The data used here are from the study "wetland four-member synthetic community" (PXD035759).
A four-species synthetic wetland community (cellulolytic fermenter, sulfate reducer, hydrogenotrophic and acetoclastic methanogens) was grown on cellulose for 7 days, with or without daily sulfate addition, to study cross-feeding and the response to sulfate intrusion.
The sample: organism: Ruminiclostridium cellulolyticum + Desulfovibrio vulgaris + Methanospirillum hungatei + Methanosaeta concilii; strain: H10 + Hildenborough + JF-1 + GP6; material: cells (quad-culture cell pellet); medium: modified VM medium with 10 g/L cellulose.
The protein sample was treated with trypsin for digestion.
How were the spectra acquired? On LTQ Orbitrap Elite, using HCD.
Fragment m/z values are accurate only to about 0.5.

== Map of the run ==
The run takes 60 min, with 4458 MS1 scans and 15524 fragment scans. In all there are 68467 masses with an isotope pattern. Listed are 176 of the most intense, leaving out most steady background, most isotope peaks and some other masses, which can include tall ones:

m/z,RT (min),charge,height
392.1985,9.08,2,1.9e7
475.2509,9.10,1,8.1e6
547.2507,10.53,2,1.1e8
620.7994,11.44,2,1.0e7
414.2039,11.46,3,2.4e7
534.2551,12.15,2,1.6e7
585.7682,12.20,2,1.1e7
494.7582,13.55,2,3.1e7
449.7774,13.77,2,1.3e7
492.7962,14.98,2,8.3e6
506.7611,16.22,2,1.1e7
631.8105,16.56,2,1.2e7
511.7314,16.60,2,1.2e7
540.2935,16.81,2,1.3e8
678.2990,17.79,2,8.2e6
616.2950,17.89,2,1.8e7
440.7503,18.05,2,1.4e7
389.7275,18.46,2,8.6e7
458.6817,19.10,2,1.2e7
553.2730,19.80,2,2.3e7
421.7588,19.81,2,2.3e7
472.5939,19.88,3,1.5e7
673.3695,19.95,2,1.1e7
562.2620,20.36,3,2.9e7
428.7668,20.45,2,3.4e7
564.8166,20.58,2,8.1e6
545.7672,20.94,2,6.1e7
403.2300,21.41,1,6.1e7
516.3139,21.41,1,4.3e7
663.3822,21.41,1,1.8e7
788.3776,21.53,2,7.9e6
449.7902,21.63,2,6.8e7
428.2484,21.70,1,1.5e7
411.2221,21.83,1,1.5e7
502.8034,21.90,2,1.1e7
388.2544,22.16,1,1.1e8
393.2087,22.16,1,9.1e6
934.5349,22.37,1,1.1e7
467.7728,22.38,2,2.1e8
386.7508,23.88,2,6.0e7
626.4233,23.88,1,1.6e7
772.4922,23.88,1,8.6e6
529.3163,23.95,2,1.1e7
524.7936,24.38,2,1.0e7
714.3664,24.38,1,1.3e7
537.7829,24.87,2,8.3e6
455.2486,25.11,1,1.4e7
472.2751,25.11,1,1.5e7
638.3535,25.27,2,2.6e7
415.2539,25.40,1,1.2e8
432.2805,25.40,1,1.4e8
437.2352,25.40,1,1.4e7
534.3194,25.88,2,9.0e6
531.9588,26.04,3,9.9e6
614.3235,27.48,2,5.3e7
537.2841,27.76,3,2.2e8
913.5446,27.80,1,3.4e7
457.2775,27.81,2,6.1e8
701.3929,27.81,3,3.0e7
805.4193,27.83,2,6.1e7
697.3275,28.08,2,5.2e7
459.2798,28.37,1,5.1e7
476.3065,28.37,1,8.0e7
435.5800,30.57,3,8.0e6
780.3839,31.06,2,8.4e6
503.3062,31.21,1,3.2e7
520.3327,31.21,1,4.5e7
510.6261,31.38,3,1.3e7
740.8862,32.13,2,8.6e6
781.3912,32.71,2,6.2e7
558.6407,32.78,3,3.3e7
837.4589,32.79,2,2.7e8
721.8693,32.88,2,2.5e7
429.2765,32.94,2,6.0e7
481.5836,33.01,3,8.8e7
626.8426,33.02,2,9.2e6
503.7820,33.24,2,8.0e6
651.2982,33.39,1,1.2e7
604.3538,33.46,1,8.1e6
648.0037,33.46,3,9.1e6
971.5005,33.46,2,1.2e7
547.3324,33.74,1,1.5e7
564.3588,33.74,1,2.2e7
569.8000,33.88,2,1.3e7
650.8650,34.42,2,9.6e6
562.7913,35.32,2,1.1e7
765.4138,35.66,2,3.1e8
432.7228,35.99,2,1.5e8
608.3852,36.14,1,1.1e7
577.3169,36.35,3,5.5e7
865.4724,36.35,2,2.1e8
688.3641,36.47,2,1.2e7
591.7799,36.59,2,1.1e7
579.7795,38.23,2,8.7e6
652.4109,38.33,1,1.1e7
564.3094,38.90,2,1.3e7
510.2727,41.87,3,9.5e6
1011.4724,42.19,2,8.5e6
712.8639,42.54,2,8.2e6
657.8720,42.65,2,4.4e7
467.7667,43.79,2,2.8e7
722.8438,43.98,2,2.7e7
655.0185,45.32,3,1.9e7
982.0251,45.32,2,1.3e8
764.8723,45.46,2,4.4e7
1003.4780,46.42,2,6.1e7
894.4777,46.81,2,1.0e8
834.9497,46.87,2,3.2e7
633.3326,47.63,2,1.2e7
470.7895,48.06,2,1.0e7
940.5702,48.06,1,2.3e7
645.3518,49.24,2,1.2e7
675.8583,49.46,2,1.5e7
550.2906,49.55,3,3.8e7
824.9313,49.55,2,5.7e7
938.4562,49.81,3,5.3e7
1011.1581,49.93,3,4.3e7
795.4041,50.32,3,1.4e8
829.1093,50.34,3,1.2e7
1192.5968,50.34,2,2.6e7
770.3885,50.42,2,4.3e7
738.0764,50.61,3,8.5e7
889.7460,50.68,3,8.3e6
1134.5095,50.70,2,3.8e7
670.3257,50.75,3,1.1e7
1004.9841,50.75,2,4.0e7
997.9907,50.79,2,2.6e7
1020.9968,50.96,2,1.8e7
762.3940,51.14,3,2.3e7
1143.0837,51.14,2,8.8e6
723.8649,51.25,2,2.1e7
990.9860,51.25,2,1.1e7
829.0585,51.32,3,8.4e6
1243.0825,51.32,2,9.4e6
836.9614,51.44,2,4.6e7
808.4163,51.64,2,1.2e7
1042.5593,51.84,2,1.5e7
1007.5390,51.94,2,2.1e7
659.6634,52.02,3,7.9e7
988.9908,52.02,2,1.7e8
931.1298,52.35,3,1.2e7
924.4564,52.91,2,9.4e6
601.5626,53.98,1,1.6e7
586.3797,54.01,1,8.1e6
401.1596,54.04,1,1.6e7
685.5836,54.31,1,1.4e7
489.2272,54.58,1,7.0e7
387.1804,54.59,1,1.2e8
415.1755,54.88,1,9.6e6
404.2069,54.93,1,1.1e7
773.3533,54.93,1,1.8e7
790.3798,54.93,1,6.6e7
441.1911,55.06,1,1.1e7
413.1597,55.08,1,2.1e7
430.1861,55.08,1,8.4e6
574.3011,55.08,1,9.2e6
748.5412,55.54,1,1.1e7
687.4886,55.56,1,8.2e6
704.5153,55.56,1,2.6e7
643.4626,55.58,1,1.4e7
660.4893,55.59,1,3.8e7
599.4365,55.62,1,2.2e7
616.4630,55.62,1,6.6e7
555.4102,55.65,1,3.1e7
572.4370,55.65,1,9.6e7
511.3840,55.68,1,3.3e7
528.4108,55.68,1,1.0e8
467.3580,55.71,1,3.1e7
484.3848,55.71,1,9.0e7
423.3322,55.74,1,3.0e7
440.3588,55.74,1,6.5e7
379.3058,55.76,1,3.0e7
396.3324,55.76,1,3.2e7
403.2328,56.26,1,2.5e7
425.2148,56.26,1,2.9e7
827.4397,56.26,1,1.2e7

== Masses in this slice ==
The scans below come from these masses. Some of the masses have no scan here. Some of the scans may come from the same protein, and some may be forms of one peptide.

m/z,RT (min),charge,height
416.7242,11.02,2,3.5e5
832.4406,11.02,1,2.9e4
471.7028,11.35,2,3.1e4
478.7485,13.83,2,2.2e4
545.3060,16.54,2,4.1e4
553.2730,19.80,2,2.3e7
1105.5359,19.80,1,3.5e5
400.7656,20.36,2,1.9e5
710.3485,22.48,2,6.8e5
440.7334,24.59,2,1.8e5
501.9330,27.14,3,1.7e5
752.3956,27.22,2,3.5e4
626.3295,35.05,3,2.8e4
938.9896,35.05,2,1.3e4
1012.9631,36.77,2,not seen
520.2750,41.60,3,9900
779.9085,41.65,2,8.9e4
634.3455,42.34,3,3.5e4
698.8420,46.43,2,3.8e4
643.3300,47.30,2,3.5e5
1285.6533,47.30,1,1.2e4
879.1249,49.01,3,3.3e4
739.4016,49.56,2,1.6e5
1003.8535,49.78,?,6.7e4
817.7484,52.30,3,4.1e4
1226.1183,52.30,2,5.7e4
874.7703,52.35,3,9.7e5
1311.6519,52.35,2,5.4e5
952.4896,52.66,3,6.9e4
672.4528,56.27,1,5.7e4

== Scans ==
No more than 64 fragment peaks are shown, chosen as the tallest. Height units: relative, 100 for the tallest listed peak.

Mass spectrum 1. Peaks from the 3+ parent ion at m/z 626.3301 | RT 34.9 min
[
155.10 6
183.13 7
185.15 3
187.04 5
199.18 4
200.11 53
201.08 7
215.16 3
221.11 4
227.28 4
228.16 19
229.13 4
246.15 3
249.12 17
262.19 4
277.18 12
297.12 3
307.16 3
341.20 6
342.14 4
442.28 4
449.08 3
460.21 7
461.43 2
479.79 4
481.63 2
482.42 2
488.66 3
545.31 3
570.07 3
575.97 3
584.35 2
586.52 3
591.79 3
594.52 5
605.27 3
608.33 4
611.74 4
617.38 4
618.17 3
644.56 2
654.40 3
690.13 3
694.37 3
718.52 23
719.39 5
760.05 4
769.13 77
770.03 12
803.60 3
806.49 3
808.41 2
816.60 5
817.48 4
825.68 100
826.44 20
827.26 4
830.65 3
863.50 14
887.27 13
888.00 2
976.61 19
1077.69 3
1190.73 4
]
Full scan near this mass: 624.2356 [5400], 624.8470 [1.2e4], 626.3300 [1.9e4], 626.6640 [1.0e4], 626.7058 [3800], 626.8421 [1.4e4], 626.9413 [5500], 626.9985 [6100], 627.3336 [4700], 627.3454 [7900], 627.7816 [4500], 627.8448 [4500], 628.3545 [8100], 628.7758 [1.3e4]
Assignment: NIITGATVERTFNPTDK (confidence 99%)
Peaks accounted for: 825.68 -> y15^2 | 769.13 -> y14^2 | 200.11 -> a2 | 718.52 -> y13^2 | 228.16 -> b2 | 460.21 -> y4 | 341.20 -> b3 | 262.19 -> y2 | 442.28 -> b4 | 808.41 -> b15^2

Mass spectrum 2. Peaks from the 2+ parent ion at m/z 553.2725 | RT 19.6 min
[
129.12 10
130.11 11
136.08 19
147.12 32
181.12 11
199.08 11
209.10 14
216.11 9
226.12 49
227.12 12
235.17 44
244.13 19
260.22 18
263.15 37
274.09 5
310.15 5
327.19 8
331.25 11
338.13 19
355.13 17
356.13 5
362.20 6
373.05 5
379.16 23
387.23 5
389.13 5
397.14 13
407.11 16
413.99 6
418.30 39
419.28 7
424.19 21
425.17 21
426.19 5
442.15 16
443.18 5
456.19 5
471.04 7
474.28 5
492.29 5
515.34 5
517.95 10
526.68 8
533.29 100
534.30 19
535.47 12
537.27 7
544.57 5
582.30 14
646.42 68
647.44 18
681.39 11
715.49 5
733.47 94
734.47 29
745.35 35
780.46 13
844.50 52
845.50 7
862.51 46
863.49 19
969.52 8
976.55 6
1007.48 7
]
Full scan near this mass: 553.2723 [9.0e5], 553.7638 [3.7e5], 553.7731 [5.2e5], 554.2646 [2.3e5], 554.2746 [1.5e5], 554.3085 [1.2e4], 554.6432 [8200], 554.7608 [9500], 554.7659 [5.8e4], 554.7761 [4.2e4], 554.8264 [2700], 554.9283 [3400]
Assignment: ENESLDSALK (confidence 99%)
Peaks accounted for: 533.29 -> y5 | 733.47 -> y7 | 646.42 -> y6 | 226.12 -> b2-H2O | 862.51 -> y8 | 418.30 -> y4 | 147.12 -> y1 | 734.47 -> y7 iso1 | 534.30 -> y5 iso1 | 244.13 -> b2 | 863.49 -> y8 iso1 | 260.22 -> y2 | 647.44 -> y6 iso1 | 355.13 -> b3-H2O | 442.15 -> b4-H2O | 331.25 -> y3 | 130.11 -> y1-NH3 | 129.12 -> y1-H2O | 216.11 -> a2 | 419.28 -> y4 iso1 | 976.55 -> y9 | 715.49 -> y7-H2O | 515.34 -> y5-H2O | 373.05 -> b3

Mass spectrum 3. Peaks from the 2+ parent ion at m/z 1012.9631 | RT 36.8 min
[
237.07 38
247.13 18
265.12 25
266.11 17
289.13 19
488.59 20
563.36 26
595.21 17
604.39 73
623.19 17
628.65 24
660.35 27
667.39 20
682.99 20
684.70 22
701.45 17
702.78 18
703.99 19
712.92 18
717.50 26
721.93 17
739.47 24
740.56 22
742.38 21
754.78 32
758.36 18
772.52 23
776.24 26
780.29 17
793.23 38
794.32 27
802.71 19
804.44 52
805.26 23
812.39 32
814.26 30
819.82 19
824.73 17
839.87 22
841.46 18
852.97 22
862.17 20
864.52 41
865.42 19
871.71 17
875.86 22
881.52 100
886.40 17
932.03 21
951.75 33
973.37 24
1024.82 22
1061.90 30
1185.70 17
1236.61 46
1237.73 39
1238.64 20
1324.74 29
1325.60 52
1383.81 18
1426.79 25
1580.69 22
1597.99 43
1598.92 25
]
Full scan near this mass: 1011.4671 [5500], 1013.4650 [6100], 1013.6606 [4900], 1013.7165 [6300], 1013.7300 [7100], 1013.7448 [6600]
Assignment: TYYDGTSGTQFSLSVENR (confidence 99%)
Peaks accounted for: 604.39 -> y5 | 804.44 -> y7 | 1597.99 -> y15 | 1237.73 -> y11 | 237.07 -> a2 | 951.75 -> y8 | 1324.74 -> y12 | 717.50 -> y6 | 1598.92 -> y15 iso1 | 265.12 -> b2 | 805.26 -> y7 iso1 | 1238.64 -> y11 iso1 | 289.13 -> y2 | 247.13 -> b2-H2O | 701.45 -> b6

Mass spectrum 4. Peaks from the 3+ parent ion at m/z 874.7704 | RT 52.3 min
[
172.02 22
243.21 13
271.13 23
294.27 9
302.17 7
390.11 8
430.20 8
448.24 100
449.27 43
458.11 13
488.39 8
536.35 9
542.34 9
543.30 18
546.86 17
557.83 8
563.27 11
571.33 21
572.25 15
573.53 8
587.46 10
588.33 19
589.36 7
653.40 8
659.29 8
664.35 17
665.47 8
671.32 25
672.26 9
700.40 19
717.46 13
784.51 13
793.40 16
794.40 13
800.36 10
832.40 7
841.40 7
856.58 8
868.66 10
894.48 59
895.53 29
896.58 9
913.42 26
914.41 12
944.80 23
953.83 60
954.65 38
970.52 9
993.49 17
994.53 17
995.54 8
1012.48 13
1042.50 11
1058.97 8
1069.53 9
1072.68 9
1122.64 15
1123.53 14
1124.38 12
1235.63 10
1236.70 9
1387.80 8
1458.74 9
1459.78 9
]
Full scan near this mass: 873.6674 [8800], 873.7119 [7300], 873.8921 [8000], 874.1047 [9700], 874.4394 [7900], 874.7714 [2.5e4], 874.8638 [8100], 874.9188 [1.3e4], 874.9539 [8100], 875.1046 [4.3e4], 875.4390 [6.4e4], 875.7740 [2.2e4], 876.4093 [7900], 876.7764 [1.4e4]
Assignment: GNVFGIEPPTFVELEVTETDPGFK (confidence 99%)
Peaks accounted for: 448.24 -> y4 | 953.83 -> y17^2 | 894.48 -> y8 | 895.53 -> y8 iso1 | 271.13 -> b3 | 172.02 -> b2 | 571.33 -> b6-NH3 | 588.33 -> b6 | 700.40 -> b7-NH3 | 993.49 -> y9 | 664.35 -> y6 | 793.40 -> y7 | 1122.64 -> y10 | 717.46 -> b7 | 243.21 -> a3 | 1012.48 -> b10 | 563.27 -> y5 | 1235.63 -> y11 | 294.27 -> y2 | 1236.70 -> y11 iso1 | 1387.80 -> b13 | 430.20 -> y4-H2O | 856.58 -> y15^2 | 665.47 -> y6 iso1 | 589.36 -> b6 iso1

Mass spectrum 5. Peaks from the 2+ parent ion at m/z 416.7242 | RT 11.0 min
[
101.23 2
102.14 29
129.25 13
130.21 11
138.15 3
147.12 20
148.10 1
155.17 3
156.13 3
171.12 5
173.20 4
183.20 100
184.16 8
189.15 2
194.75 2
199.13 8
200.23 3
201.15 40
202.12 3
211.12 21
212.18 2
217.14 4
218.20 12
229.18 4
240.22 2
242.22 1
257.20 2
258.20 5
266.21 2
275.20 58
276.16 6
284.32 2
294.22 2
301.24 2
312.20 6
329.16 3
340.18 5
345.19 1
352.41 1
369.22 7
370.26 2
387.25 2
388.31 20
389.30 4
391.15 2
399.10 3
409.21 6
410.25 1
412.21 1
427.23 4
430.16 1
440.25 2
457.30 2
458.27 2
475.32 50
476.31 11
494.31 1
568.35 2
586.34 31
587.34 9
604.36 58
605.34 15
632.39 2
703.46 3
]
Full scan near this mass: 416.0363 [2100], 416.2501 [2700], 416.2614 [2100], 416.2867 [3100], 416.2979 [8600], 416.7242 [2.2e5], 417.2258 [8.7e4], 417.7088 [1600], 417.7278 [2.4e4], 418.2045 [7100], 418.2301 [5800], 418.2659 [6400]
Assignment: EVESLGAK (confidence 99%)
Peaks accounted for: 604.36 -> y6 | 275.20 -> y3 | 475.32 -> y5 | 201.15 -> a2 | 102.14 -> a1 | 211.12 -> b2-H2O | 388.31 -> y4 | 147.12 -> y1 | 605.34 -> y6 iso1 | 129.25 -> y1-H2O or y3-H2O^2 | 218.20 -> y2 | 476.31 -> y5 iso1 | 340.18 -> b3-H2O | 258.20 -> y3-NH3 | 229.18 -> b2 | 427.23 -> b4-H2O | 389.30 -> y4 iso1 | 703.46 -> y7 | 194.75 -> y4^2

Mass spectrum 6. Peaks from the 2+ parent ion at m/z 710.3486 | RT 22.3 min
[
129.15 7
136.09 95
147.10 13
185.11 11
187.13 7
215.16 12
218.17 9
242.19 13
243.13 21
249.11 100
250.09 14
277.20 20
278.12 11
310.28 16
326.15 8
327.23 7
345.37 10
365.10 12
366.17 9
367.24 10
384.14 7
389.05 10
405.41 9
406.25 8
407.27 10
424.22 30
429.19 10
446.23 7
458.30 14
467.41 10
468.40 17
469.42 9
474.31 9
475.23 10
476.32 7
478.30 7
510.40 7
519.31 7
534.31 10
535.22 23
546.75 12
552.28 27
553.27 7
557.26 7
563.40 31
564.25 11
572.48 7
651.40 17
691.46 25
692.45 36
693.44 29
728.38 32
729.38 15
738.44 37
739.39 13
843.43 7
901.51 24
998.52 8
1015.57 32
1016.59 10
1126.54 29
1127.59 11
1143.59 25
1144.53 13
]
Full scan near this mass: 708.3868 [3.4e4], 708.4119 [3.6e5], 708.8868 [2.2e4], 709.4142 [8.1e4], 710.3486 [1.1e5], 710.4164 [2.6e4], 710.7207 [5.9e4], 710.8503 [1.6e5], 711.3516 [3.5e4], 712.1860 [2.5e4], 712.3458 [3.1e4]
Assignment: YIQNYSVQNYK (confidence 99%)
Peaks accounted for: 249.11 -> a2 | 738.44 -> y6 | 1015.57 -> y8 | 563.40 -> y9-H2O^2 | 424.22 -> y3 | 1126.54 -> y9-NH3 | 552.28 -> y4 | 1143.59 -> y9 | 901.51 -> y7 | 277.20 -> b2 | 651.40 -> y5 | 310.28 -> y2 | 739.39 -> y6 iso1 | 1144.53 -> y9 iso1 | 147.10 -> y1 | 1127.59 -> y9-NH3 iso1 | 534.31 -> y4-H2O | 407.27 -> y3-NH3 | 1016.59 -> y8 iso1 | 405.41 -> b3 | 998.52 -> y8-NH3 | 326.15 -> y5^2 | 129.15 -> y1-H2O | 553.27 -> y4 iso1 | 519.31 -> b4 | 572.48 -> y9^2

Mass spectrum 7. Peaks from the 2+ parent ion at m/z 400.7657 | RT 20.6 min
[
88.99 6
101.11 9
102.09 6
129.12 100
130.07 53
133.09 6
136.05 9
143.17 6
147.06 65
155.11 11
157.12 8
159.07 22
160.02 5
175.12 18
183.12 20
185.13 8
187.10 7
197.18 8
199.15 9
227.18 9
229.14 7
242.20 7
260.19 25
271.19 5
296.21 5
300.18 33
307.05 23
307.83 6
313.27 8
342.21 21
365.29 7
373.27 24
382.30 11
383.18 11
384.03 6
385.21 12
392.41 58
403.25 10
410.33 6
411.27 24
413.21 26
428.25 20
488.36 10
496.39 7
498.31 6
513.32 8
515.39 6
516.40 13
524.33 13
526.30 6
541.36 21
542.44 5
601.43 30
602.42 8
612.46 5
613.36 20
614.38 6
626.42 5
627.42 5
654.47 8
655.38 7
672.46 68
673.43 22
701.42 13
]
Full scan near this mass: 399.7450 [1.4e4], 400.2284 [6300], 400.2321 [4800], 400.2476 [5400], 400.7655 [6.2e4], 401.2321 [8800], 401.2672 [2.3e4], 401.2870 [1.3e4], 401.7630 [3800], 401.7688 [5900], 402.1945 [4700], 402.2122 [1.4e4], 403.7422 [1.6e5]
Assignment: KALDLLK (confidence 95%)
Peaks accounted for: 129.12 -> y1-H2O | 672.46 -> y6 | 147.06 -> y1 | 601.43 -> y5 | 260.19 -> y2 | 411.27 -> b4-NH3 | 373.27 -> y3 | 673.43 -> y6 iso1 | 541.36 -> b5 | 183.12 -> b2-NH3 | 428.25 -> b4 | 524.33 -> b5-NH3 | 488.36 -> y4 | 101.11 -> a1 | 602.42 -> y5 iso1 | 313.27 -> b3 | 654.47 -> b6 | 513.32 -> a5 | 242.20 -> y2-H2O | 410.33 -> b4-H2O | 626.42 -> a6 | 542.44 -> b5 iso1 | 296.21 -> b3-NH3

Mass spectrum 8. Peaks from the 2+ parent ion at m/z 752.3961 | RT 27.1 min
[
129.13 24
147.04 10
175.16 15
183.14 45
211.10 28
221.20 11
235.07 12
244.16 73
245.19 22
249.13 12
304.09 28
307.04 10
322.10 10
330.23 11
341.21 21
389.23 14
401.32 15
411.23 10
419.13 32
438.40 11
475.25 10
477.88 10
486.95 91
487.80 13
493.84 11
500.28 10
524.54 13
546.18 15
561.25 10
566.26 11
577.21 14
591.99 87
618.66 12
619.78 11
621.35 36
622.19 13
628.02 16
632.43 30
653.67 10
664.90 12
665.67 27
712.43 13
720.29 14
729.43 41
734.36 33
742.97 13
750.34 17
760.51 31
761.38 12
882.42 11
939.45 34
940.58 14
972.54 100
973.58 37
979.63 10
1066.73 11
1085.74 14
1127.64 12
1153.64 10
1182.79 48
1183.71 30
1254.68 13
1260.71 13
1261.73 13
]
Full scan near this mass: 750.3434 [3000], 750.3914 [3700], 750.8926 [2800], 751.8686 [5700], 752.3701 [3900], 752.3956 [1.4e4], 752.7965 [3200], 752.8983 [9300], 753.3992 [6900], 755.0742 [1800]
Assignment: SSFPLPDKPYQPK (confidence 99%)
Peaks accounted for: 972.54 -> y8 | 486.95 -> y8^2 | 591.99 -> y10^2 | 244.16 -> y2 | 1182.79 -> y10 | 973.58 -> y8 iso1 | 419.13 -> b4 | 760.51 -> y6 | 1183.71 -> y10 iso1 | 632.43 -> y5 | 304.09 -> b3-H2O | 665.67 -> y11^2 | 129.13 -> y1-H2O | 401.32 -> b4-H2O | 175.16 -> b2 | 1085.74 -> y9 | 1260.71 -> b11 | 1261.73 -> b11 iso1 | 761.38 -> y6 iso1 | 438.40 -> y7^2 | 147.04 -> a2 or y1 | 322.10 -> b3

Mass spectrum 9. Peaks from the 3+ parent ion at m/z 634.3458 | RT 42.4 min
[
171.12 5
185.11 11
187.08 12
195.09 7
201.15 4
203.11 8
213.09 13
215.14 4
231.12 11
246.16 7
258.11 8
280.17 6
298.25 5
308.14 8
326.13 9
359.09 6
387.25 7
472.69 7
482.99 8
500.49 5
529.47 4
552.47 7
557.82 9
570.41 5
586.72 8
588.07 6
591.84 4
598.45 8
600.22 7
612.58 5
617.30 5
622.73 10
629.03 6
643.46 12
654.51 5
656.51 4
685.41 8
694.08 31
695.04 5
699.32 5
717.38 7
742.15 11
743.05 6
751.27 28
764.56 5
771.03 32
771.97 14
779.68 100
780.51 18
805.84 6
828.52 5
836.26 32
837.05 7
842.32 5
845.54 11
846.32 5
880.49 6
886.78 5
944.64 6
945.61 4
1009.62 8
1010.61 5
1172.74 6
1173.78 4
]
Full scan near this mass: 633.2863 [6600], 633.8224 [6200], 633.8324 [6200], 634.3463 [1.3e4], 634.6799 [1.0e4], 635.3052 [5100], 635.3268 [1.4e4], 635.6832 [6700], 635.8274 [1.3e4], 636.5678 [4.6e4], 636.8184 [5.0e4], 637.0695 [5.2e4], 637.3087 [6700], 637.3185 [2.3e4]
Assignment: ETIGNTLDLVKENDIVK (confidence 99%)
Peaks accounted for: 779.68 -> y14^2 | 836.26 -> y15^2 | 694.08 -> y12^2 | 751.27 -> y13^2 | 213.09 -> b2-H2O | 643.46 -> y11^2 | 231.12 -> b2 | 742.15 -> y13-H2O^2 | 845.54 -> y7 | 557.82 -> y15^3 | 326.13 -> b3-H2O | 598.45 -> b6-H2O | 203.11 -> a2 | 246.16 -> y2 | 472.69 -> y8^2 | 717.38 -> y6 | 1172.74 -> y10 | 944.64 -> y8 | 699.32 -> y6-H2O | 570.41 -> y5-H2O | 886.78 -> y16^2 | 1173.78 -> y10 iso1

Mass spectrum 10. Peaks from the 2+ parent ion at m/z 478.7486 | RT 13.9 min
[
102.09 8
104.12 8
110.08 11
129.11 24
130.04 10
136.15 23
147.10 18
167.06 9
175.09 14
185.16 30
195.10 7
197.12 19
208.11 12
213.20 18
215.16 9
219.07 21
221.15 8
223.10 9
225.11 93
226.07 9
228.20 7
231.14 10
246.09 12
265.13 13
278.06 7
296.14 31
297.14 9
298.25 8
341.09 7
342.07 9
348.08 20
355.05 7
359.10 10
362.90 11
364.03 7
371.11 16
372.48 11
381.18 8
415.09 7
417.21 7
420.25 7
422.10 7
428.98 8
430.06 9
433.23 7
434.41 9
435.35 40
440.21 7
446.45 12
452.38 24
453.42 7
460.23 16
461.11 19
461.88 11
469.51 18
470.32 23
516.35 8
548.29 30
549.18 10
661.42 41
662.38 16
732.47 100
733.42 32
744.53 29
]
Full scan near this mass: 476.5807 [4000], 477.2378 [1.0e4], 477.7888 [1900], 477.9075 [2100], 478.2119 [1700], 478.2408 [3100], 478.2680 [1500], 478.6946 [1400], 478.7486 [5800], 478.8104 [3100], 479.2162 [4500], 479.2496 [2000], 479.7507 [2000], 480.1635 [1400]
Assignment: SHALNATSR (confidence 99%)
Peaks accounted for: 732.47 -> y7 | 225.11 -> b2 | 661.42 -> y6 | 435.35 -> y8^2 | 733.42 -> y7 iso1 | 296.14 -> b3 | 548.29 -> y5 | 197.12 -> a2 | 662.38 -> y6 iso1 | 175.09 -> y1 | 110.08 -> imm H | 549.18 -> y5 iso1 | 381.18 -> a4 | 417.21 -> y4-NH3 | 278.06 -> b3-H2O

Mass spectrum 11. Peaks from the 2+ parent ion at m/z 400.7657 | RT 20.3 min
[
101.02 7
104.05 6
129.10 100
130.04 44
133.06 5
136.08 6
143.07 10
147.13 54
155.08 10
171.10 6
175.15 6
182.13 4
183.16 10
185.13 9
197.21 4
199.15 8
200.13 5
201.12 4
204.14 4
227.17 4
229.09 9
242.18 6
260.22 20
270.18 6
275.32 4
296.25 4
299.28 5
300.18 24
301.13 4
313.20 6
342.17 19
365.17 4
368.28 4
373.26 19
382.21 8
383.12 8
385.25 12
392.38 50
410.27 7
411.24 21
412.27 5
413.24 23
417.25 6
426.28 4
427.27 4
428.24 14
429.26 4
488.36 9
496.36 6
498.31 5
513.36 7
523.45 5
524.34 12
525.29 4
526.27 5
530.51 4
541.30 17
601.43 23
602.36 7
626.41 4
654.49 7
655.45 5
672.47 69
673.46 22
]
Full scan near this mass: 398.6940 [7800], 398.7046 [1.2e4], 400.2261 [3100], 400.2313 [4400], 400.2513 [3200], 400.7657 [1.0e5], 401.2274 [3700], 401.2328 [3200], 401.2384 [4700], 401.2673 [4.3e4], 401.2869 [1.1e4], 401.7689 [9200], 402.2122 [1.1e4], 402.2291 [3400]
Same precursor as scan 7 and at about the same time. Recurring here: that scan's b4, b5, y1, y2, y3, y4, y5 and y6.
Assignment: KALDLLK (confidence 95%)
Peaks accounted for: 129.10 -> y1-H2O | 672.47 -> y6 | 147.13 -> y1 | 601.43 -> y5 | 673.46 -> y6 iso1 | 411.24 -> b4-NH3 | 260.22 -> y2 | 373.26 -> y3 | 541.30 -> b5 | 428.24 -> b4 | 524.34 -> b5-NH3 | 183.16 -> b2-NH3 | 488.36 -> y4 | 410.27 -> b4-H2O | 602.36 -> y5 iso1 | 513.36 -> a5 | 242.18 -> y2-H2O | 313.20 -> b3 | 412.27 -> b4-NH3 iso1 | 626.41 -> a6 | 525.29 -> b5-NH3 iso1 | 296.25 -> b3-NH3 | 182.13 -> b2-H2O | 429.26 -> b4 iso1

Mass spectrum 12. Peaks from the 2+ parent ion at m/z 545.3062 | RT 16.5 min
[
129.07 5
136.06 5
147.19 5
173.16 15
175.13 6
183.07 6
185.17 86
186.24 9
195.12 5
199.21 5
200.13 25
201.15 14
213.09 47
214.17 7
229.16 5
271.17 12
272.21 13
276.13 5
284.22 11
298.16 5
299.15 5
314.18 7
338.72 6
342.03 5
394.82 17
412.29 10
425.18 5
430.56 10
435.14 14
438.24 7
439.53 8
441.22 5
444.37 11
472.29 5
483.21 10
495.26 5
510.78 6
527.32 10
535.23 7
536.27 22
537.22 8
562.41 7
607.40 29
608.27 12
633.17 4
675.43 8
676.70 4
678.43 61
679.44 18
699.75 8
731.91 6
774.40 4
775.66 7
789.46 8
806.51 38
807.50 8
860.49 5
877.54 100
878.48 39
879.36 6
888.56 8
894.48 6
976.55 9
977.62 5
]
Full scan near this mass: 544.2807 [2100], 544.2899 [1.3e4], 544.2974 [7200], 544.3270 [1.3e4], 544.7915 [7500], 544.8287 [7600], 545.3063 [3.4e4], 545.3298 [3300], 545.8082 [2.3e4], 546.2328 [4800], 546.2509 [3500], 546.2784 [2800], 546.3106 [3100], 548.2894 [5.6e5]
Assignment: LVAQAATYPR (confidence 99%)
Peaks accounted for: 877.54 -> y8 | 185.17 -> a2 | 678.43 -> y6 | 213.09 -> b2 | 878.48 -> y8 iso1 | 806.51 -> y7 | 607.40 -> y5 | 536.27 -> y4 | 679.44 -> y6 iso1 | 394.82 -> y7-H2O^2 | 435.14 -> y3 | 272.21 -> y2 | 608.27 -> y5 iso1 | 284.22 -> b3 | 412.29 -> b4 | 483.21 -> b5 | 976.55 -> y9 | 537.22 -> y4 iso1 | 807.50 -> y7 iso1 | 439.53 -> y8^2 | 789.46 -> y7-NH3 | 175.13 -> y1 | 195.12 -> b2-H2O | 860.49 -> y8-NH3 | 136.06 -> imm Y | 977.62 -> y9 iso1

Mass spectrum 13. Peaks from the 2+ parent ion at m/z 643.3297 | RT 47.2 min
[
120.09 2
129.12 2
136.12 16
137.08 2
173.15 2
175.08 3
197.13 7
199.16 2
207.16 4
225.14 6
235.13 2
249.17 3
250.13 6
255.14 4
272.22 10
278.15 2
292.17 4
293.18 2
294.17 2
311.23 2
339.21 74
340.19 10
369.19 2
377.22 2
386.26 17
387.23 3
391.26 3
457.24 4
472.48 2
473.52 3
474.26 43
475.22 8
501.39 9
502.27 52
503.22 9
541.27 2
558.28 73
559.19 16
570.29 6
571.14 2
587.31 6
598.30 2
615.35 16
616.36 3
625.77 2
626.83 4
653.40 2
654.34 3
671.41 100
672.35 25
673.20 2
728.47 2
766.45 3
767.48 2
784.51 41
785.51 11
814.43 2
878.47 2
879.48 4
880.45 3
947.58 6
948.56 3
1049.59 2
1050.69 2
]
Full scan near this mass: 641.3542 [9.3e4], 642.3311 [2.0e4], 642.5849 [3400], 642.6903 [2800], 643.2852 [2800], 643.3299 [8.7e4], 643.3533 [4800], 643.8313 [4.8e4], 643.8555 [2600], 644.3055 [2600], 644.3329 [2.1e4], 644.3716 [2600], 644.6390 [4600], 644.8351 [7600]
Assignment: (-17.03)-QINYILGDNPR (confidence 99%)
Peaks accounted for: 671.41 -> y6 | 339.21 -> b3 | 558.28 -> y5 | 502.27 -> b4 | 474.26 -> y8^2 or a4 | 784.51 -> y7 | 672.35 -> y6 iso1 | 386.26 -> y3 | 615.35 -> b5 | 136.12 -> imm Y | 559.19 -> y5 iso1 | 785.51 -> b7 | 272.22 -> y2 | 501.39 -> y4 | 503.22 -> b4 iso1 | 197.13 -> a2 | 225.14 -> b2 | 947.58 -> y8 | 255.14 -> y2-NH3 | 207.16 -> b2-H2O | 387.23 -> y3 iso1 | 948.56 -> y8 iso1 | 616.36 -> b5 iso1 | 766.45 -> y7-H2O | 175.08 -> y1 | 654.34 -> y6-NH3 | 541.27 -> y5-NH3 | 311.23 -> a3 | 598.30 -> b5-NH3 | 728.47 -> b6 | 653.40 -> y6-H2O

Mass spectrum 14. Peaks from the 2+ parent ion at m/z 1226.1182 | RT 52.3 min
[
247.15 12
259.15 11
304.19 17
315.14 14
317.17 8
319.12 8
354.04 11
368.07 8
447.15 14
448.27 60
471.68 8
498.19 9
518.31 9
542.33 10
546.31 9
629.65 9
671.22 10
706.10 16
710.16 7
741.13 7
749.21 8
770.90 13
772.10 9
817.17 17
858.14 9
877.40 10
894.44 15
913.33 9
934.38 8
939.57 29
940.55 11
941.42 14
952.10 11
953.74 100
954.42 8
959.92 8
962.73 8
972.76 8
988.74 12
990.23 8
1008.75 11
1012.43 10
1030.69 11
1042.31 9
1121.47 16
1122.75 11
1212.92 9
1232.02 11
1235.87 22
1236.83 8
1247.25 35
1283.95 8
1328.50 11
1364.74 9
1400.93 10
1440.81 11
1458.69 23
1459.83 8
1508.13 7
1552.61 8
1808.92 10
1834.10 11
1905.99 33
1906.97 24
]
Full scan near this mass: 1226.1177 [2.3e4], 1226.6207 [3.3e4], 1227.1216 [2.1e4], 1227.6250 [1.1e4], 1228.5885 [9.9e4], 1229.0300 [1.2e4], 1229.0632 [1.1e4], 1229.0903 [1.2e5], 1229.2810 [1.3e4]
Compared with scan 4, this peptide measures about 171.07 Da lighter. The peaks in common include scan 4's y4, y8 and y17^2. Shifted by that mass: scan 4's b7 to 546.31 (b5 here).
Assignment: VFGIEPPTFVELEVTETDPGFK (confidence 99%)
Peaks accounted for: 953.74 -> y17^2 | 448.27 -> y4 | 1905.99 -> y17 | 1906.97 -> y17 iso1 | 1458.69 -> b13 | 304.19 -> b3 | 894.44 -> y8 | 247.15 -> b2 | 1440.81 -> b13-H2O | 877.40 -> y8-NH3 | 1808.92 -> y16 | 518.31 -> a5 | 1364.74 -> y12 | 546.31 -> b5 | 1459.83 -> b13 iso1

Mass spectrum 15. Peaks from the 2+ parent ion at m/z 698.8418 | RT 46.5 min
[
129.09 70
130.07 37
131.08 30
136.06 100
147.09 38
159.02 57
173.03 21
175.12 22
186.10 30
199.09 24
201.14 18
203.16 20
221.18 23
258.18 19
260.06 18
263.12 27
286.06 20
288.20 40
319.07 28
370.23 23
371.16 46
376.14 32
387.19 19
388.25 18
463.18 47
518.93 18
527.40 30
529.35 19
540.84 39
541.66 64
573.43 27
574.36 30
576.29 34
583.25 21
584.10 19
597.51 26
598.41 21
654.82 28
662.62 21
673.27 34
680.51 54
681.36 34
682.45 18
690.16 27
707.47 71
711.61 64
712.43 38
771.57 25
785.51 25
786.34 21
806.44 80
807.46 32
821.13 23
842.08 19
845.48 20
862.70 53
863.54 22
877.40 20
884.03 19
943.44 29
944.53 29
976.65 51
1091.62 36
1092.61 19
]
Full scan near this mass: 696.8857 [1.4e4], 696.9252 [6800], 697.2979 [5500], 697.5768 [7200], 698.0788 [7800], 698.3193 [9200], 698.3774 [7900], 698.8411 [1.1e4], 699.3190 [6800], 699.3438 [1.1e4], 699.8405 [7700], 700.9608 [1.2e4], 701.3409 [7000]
Assignment: GTFDGLVMLSGGKD (confidence 99%)
Peaks accounted for: 806.44 -> y8 | 707.47 -> y7 | 159.02 -> b2 | 976.65 -> y10 | 463.18 -> y5 | 288.20 -> b3-H2O | 1091.62 -> y11 | 576.29 -> y6 | 376.14 -> y4 | 807.46 -> y8 iso1 | 319.07 -> y3 | 573.43 -> b6-H2O | 1092.61 -> y11 iso1

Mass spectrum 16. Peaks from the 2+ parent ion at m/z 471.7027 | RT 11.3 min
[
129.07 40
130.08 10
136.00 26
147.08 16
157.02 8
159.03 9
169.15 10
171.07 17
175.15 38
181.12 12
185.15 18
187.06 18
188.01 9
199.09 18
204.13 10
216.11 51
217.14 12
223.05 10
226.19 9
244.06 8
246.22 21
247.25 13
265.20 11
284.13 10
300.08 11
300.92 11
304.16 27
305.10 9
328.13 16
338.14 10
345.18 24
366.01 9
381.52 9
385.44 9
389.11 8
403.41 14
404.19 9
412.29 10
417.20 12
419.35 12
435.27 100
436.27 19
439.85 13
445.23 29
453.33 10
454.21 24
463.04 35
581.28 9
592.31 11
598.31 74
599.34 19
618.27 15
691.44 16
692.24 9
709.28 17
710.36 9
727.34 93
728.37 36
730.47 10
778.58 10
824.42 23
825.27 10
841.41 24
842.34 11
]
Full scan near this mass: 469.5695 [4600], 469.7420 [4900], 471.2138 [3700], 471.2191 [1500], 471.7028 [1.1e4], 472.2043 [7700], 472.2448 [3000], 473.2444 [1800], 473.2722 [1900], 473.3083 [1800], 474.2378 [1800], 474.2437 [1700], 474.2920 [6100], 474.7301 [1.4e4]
Assignment: TNEYMER (confidence 99%)
Peaks accounted for: 435.27 -> y3 | 727.34 -> y5 | 598.31 -> y4 | 216.11 -> b2 | 175.15 -> y1 | 728.37 -> y5 iso1 | 463.04 -> precursor-H2O^2 | 304.16 -> y2 | 136.00 -> imm Y | 345.18 -> b3 | 841.41 -> y6 | 599.34 -> y4 iso1 | 436.27 -> y3 iso1 | 199.09 -> b2-NH3 | 328.13 -> b3-NH3 | 417.20 -> y3-H2O | 842.34 -> y6 iso1 | 581.28 -> y4-NH3

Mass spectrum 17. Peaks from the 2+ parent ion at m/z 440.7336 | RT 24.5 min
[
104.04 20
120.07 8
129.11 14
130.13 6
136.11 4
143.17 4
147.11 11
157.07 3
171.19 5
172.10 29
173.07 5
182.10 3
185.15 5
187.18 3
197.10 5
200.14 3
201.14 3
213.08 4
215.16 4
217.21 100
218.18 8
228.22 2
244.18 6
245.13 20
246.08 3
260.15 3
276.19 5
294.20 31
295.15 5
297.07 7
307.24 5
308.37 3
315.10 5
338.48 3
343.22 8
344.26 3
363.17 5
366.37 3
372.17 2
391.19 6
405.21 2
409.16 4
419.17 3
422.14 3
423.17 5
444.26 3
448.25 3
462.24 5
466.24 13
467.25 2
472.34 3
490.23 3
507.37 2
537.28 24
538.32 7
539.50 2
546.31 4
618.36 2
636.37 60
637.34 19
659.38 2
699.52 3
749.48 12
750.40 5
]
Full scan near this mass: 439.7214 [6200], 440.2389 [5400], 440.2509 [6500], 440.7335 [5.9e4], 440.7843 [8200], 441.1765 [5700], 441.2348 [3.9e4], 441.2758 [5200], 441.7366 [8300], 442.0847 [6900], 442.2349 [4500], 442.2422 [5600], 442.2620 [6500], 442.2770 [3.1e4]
Assignment: MIVAGDFK (confidence 99%)
Peaks accounted for: 217.21 -> a2 | 636.37 -> y6 | 294.20 -> y2 | 537.28 -> y5 | 245.13 -> b2 | 637.34 -> y6 iso1 | 129.11 -> y1-H2O | 466.24 -> y4 | 749.48 -> y7 | 147.11 -> y1 | 120.07 -> imm F | 538.32 -> y5 iso1 | 391.19 -> y3-H2O | 750.40 -> y7 iso1 | 276.19 -> y2-H2O | 409.16 -> y3 | 344.26 -> b3 | 472.34 -> b5 | 448.25 -> y4-H2O | 467.25 -> y4 iso1 | 618.36 -> y6-H2O

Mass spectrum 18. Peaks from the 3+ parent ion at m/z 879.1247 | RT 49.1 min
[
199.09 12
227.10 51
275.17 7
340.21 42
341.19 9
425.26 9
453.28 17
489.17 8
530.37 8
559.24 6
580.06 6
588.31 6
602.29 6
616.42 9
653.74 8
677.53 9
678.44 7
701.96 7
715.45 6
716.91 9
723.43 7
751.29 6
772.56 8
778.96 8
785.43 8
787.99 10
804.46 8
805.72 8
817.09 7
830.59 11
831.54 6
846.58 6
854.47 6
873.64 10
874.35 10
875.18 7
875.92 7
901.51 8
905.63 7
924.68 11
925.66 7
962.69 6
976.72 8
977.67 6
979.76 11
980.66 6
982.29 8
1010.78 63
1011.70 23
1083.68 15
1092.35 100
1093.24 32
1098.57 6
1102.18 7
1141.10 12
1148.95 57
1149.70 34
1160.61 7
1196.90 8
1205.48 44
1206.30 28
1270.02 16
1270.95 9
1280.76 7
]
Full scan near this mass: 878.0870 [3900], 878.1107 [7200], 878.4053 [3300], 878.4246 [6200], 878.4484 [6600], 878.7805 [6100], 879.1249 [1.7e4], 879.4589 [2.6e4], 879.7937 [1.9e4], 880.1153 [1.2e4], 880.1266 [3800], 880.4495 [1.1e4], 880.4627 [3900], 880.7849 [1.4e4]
Assignment: not identified

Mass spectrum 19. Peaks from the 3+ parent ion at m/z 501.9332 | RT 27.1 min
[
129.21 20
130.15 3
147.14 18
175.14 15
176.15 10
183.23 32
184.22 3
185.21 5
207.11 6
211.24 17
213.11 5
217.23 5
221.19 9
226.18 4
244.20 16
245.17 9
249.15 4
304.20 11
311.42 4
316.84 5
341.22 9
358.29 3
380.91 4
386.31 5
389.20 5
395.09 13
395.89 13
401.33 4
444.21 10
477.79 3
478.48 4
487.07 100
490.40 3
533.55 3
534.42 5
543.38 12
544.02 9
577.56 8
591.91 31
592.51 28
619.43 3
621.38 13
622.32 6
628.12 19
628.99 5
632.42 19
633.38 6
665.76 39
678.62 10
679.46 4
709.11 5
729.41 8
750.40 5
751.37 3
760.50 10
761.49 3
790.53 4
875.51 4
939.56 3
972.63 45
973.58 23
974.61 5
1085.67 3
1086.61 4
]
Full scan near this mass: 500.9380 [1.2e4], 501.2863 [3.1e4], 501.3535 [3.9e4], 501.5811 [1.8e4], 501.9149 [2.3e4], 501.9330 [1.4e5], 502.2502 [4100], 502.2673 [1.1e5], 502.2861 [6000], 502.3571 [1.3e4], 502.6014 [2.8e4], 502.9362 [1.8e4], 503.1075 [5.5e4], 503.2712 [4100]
The same neutral mass as scan 8, at another charge and at about the same time. Recurring here: that scan's y2, y5, y6, y8, y8^2, y9, y10^2 and y11^2.
Assignment: SSFPLPDKPYQPK (confidence 99%)
Peaks accounted for: 487.07 -> y8^2 | 972.63 -> y8 | 665.76 -> y11^2 | 591.91 -> y10^2 | 973.58 -> y8 iso1 | 129.21 -> y1-H2O | 632.42 -> y5 | 147.14 -> y1 | 244.20 -> y2 | 175.14 -> b2 | 395.09 -> y10^3 | 543.38 -> y9^2 | 304.20 -> b3-H2O | 444.21 -> y11^3 | 760.50 -> y6 | 633.38 -> y5 iso1 | 709.11 -> y12^2 | 316.84 -> y5^2 | 401.33 -> b4-H2O | 380.91 -> y6^2 | 226.18 -> y2-H2O | 875.51 -> y7 | 761.49 -> y6 iso1 | 1085.67 -> y9

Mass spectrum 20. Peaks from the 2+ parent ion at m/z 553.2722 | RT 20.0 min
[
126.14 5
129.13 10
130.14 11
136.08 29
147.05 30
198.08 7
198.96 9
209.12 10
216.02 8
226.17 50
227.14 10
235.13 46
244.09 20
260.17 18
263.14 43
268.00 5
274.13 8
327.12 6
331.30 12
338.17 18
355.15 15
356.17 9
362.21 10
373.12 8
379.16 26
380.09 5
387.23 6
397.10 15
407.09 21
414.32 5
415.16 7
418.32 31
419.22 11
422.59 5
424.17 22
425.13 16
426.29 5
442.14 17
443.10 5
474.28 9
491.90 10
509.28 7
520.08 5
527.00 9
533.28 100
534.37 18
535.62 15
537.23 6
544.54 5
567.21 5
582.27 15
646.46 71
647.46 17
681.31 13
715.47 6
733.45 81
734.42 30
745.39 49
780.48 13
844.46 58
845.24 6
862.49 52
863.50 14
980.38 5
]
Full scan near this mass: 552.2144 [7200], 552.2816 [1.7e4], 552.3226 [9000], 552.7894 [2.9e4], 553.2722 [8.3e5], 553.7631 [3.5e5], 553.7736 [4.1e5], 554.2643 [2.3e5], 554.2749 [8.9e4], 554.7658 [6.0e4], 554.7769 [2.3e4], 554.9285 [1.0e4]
The same precursor as scan 2 and at about the same time. Recurring here: that scan's y1, y2, y3, y4, y5, y6, y7 and y8.
Assignment: ENESLDSALK (confidence 99%)
Peaks accounted for: 533.28 -> y5 | 733.45 -> y7 | 646.46 -> y6 | 862.49 -> y8 | 226.17 -> b2-H2O | 418.32 -> y4 | 147.05 -> y1 | 734.42 -> y7 iso1 | 244.09 -> b2 | 260.17 -> y2 | 534.37 -> y5 iso1 | 442.14 -> b4-H2O | 647.46 -> y6 iso1 | 355.15 -> b3-H2O | 863.50 -> y8 iso1 | 331.30 -> y3 | 130.14 -> y1-NH3 | 419.22 -> y4 iso1 | 129.13 -> y1-H2O | 216.02 -> a2 | 373.12 -> b3 | 715.47 -> y7-H2O

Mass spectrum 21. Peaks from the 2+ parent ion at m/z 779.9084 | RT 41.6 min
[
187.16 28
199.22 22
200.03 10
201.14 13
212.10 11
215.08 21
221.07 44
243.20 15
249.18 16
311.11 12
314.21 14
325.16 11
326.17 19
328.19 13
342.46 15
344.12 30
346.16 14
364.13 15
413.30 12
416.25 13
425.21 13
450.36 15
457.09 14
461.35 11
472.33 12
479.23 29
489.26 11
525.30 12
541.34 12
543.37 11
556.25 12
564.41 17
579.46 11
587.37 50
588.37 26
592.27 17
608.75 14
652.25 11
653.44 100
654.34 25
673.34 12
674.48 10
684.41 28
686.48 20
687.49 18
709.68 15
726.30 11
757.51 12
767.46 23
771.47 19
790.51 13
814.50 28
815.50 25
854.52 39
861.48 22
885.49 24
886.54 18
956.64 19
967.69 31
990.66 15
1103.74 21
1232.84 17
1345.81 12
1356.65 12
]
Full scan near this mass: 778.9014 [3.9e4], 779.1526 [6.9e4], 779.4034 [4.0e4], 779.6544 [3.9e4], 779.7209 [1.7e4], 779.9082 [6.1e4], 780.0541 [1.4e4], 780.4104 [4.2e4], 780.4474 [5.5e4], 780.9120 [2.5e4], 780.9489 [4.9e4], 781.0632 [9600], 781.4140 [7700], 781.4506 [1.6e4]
Assignment: TFDDIISNPPIAAGK (confidence 99%)
Peaks accounted for: 653.44 -> y7 | 221.07 -> a2 | 854.52 -> y9 | 967.69 -> y10 | 479.23 -> b4 | 187.16 -> y2-NH3 | 654.34 -> y7 iso1 | 767.46 -> y8 | 592.27 -> b5 | 249.18 -> b2 | 364.13 -> b3 | 346.16 -> b3-H2O or y4 | 328.19 -> y4-H2O | 556.25 -> y6

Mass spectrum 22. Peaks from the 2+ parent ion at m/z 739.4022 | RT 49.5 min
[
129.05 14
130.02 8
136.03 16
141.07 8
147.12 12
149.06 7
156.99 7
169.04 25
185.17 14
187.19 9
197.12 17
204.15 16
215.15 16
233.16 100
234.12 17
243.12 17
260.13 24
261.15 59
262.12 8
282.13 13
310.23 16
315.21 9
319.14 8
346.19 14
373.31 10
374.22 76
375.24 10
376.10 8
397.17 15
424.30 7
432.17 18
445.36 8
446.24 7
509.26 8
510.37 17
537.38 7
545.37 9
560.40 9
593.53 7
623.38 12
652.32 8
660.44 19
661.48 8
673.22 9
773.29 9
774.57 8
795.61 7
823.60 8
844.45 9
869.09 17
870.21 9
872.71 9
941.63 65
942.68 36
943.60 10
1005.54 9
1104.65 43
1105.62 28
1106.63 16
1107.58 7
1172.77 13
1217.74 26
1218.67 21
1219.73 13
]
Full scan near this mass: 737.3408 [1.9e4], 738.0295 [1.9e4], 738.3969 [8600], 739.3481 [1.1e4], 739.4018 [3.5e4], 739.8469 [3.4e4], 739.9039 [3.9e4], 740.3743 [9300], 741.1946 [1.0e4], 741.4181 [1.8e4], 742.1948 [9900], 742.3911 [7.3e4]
Assignment: M(+15.99)IIYPAIDIIDGK (confidence 99%)
Peaks accounted for: 233.16 -> a2 | 374.22 -> b3 | 941.63 -> y9 | 261.15 -> b2 | 1104.65 -> y10 | 942.68 -> y9 iso1 | 1105.62 -> y10 iso1 | 1217.74 -> y11 | 1218.67 -> y11 iso1 | 660.44 -> y6 | 432.17 -> y4 | 243.12 -> b2-H2O | 136.03 -> imm Y | 204.15 -> y2 | 129.05 -> y1-H2O | 346.19 -> a3 | 147.12 -> y1 | 375.24 -> b3 iso1 | 545.37 -> y5 | 187.19 -> y2-NH3 | 844.45 -> y8 | 509.26 -> a4 | 661.48 -> y6 iso1 | 319.14 -> y3 | 537.38 -> b4

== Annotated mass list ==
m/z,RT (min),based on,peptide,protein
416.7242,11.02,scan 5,EVESLGAK,hisA
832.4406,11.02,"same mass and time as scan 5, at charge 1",EVESLGAK,hisA
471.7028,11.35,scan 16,TNEYMER,efp
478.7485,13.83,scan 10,SHALNATSR,rpmB
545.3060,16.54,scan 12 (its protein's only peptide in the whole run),LVAQAATYPR,DUF1722 domain-containing protein (Q726Y0) (rests on one peptide)
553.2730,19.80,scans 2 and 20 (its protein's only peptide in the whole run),ENESLDSALK,rpsU (rests on one peptide)
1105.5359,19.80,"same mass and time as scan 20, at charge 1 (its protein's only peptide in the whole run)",ENESLDSALK,rpsU (rests on one peptide)
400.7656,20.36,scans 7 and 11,KALDLLK,PP-loop domain protein (B8I0Z1)
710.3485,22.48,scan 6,YIQNYSVQNYK,PP-loop domain protein (B8I0Z1)
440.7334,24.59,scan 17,MIVAGDFK,efp
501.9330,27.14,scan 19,SSFPLPDKPYQPK,Glucanase (B8I7V6)
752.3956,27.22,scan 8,SSFPLPDKPYQPK,Glucanase (B8I7V6)
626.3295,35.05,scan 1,NIITGATVERTFNPTDK,efp
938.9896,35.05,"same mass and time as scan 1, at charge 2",NIITGATVERTFNPTDK,efp
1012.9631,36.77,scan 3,TYYDGTSGTQFSLSVENR,Glucanase (B8I7V6)
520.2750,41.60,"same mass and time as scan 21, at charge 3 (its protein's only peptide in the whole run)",TFDDIISNPPIAAGK,Methyltransferase small (B8I811) (rests on one peptide)
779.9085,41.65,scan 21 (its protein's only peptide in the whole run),TFDDIISNPPIAAGK,Methyltransferase small (B8I811) (rests on one peptide)
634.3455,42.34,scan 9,ETIGNTLDLVKENDIVK,efp
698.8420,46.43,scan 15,GTFDGLVMLSGGKD,PP-loop domain protein (B8I0Z1)
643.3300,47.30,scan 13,(-17.03)-QINYILGDNPR,Glucanase (B8I7V6)
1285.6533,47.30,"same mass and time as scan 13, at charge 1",(-17.03)-QINYILGDNPR,Glucanase (B8I7V6)
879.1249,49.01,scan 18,unknown,-
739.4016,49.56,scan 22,M(+15.99)IIYPAIDIIDGK,hisA
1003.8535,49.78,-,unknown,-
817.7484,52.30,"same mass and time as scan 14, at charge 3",VFGIEPPTFVELEVTETDPGFK,efp
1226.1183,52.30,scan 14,VFGIEPPTFVELEVTETDPGFK,efp
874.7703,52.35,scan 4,GNVFGIEPPTFVELEVTETDPGFK,efp
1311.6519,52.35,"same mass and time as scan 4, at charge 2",GNVFGIEPPTFVELEVTETDPGFK,efp
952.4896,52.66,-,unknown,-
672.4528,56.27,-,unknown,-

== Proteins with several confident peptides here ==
- Scans 1, 4, 9, 14, 16 and 17: 6 peptides of Elongation factor P (efp, B8I3C7). These scans cover residues 1-8, 43-59, 96-112, 118-141 and 178-184 of its 186 residues.
- Scans 3, 8, 13 and 19: 3 peptides of Glucanase (Ccel_0734, B8I7V6). These scans cover residues 403-413, 505-517 and 526-543 of its 737 residues.
- Scans 5 and 22: 2 peptides of 1-(5-phosphoribosyl)-5-[(5-phosphoribosylamino)methylideneamino] imidazole-4-carboxamide isomerase (hisA, B8I5V5). These scans cover residues 1-13 and 154-161 of its 236 residues.
- Scans 6, 7, 11 and 15: 3 peptides of PP-loop domain protein (Ccel_3258, B8I0Z1). These scans cover residues 64-77 and 205-222 of its 355 residues.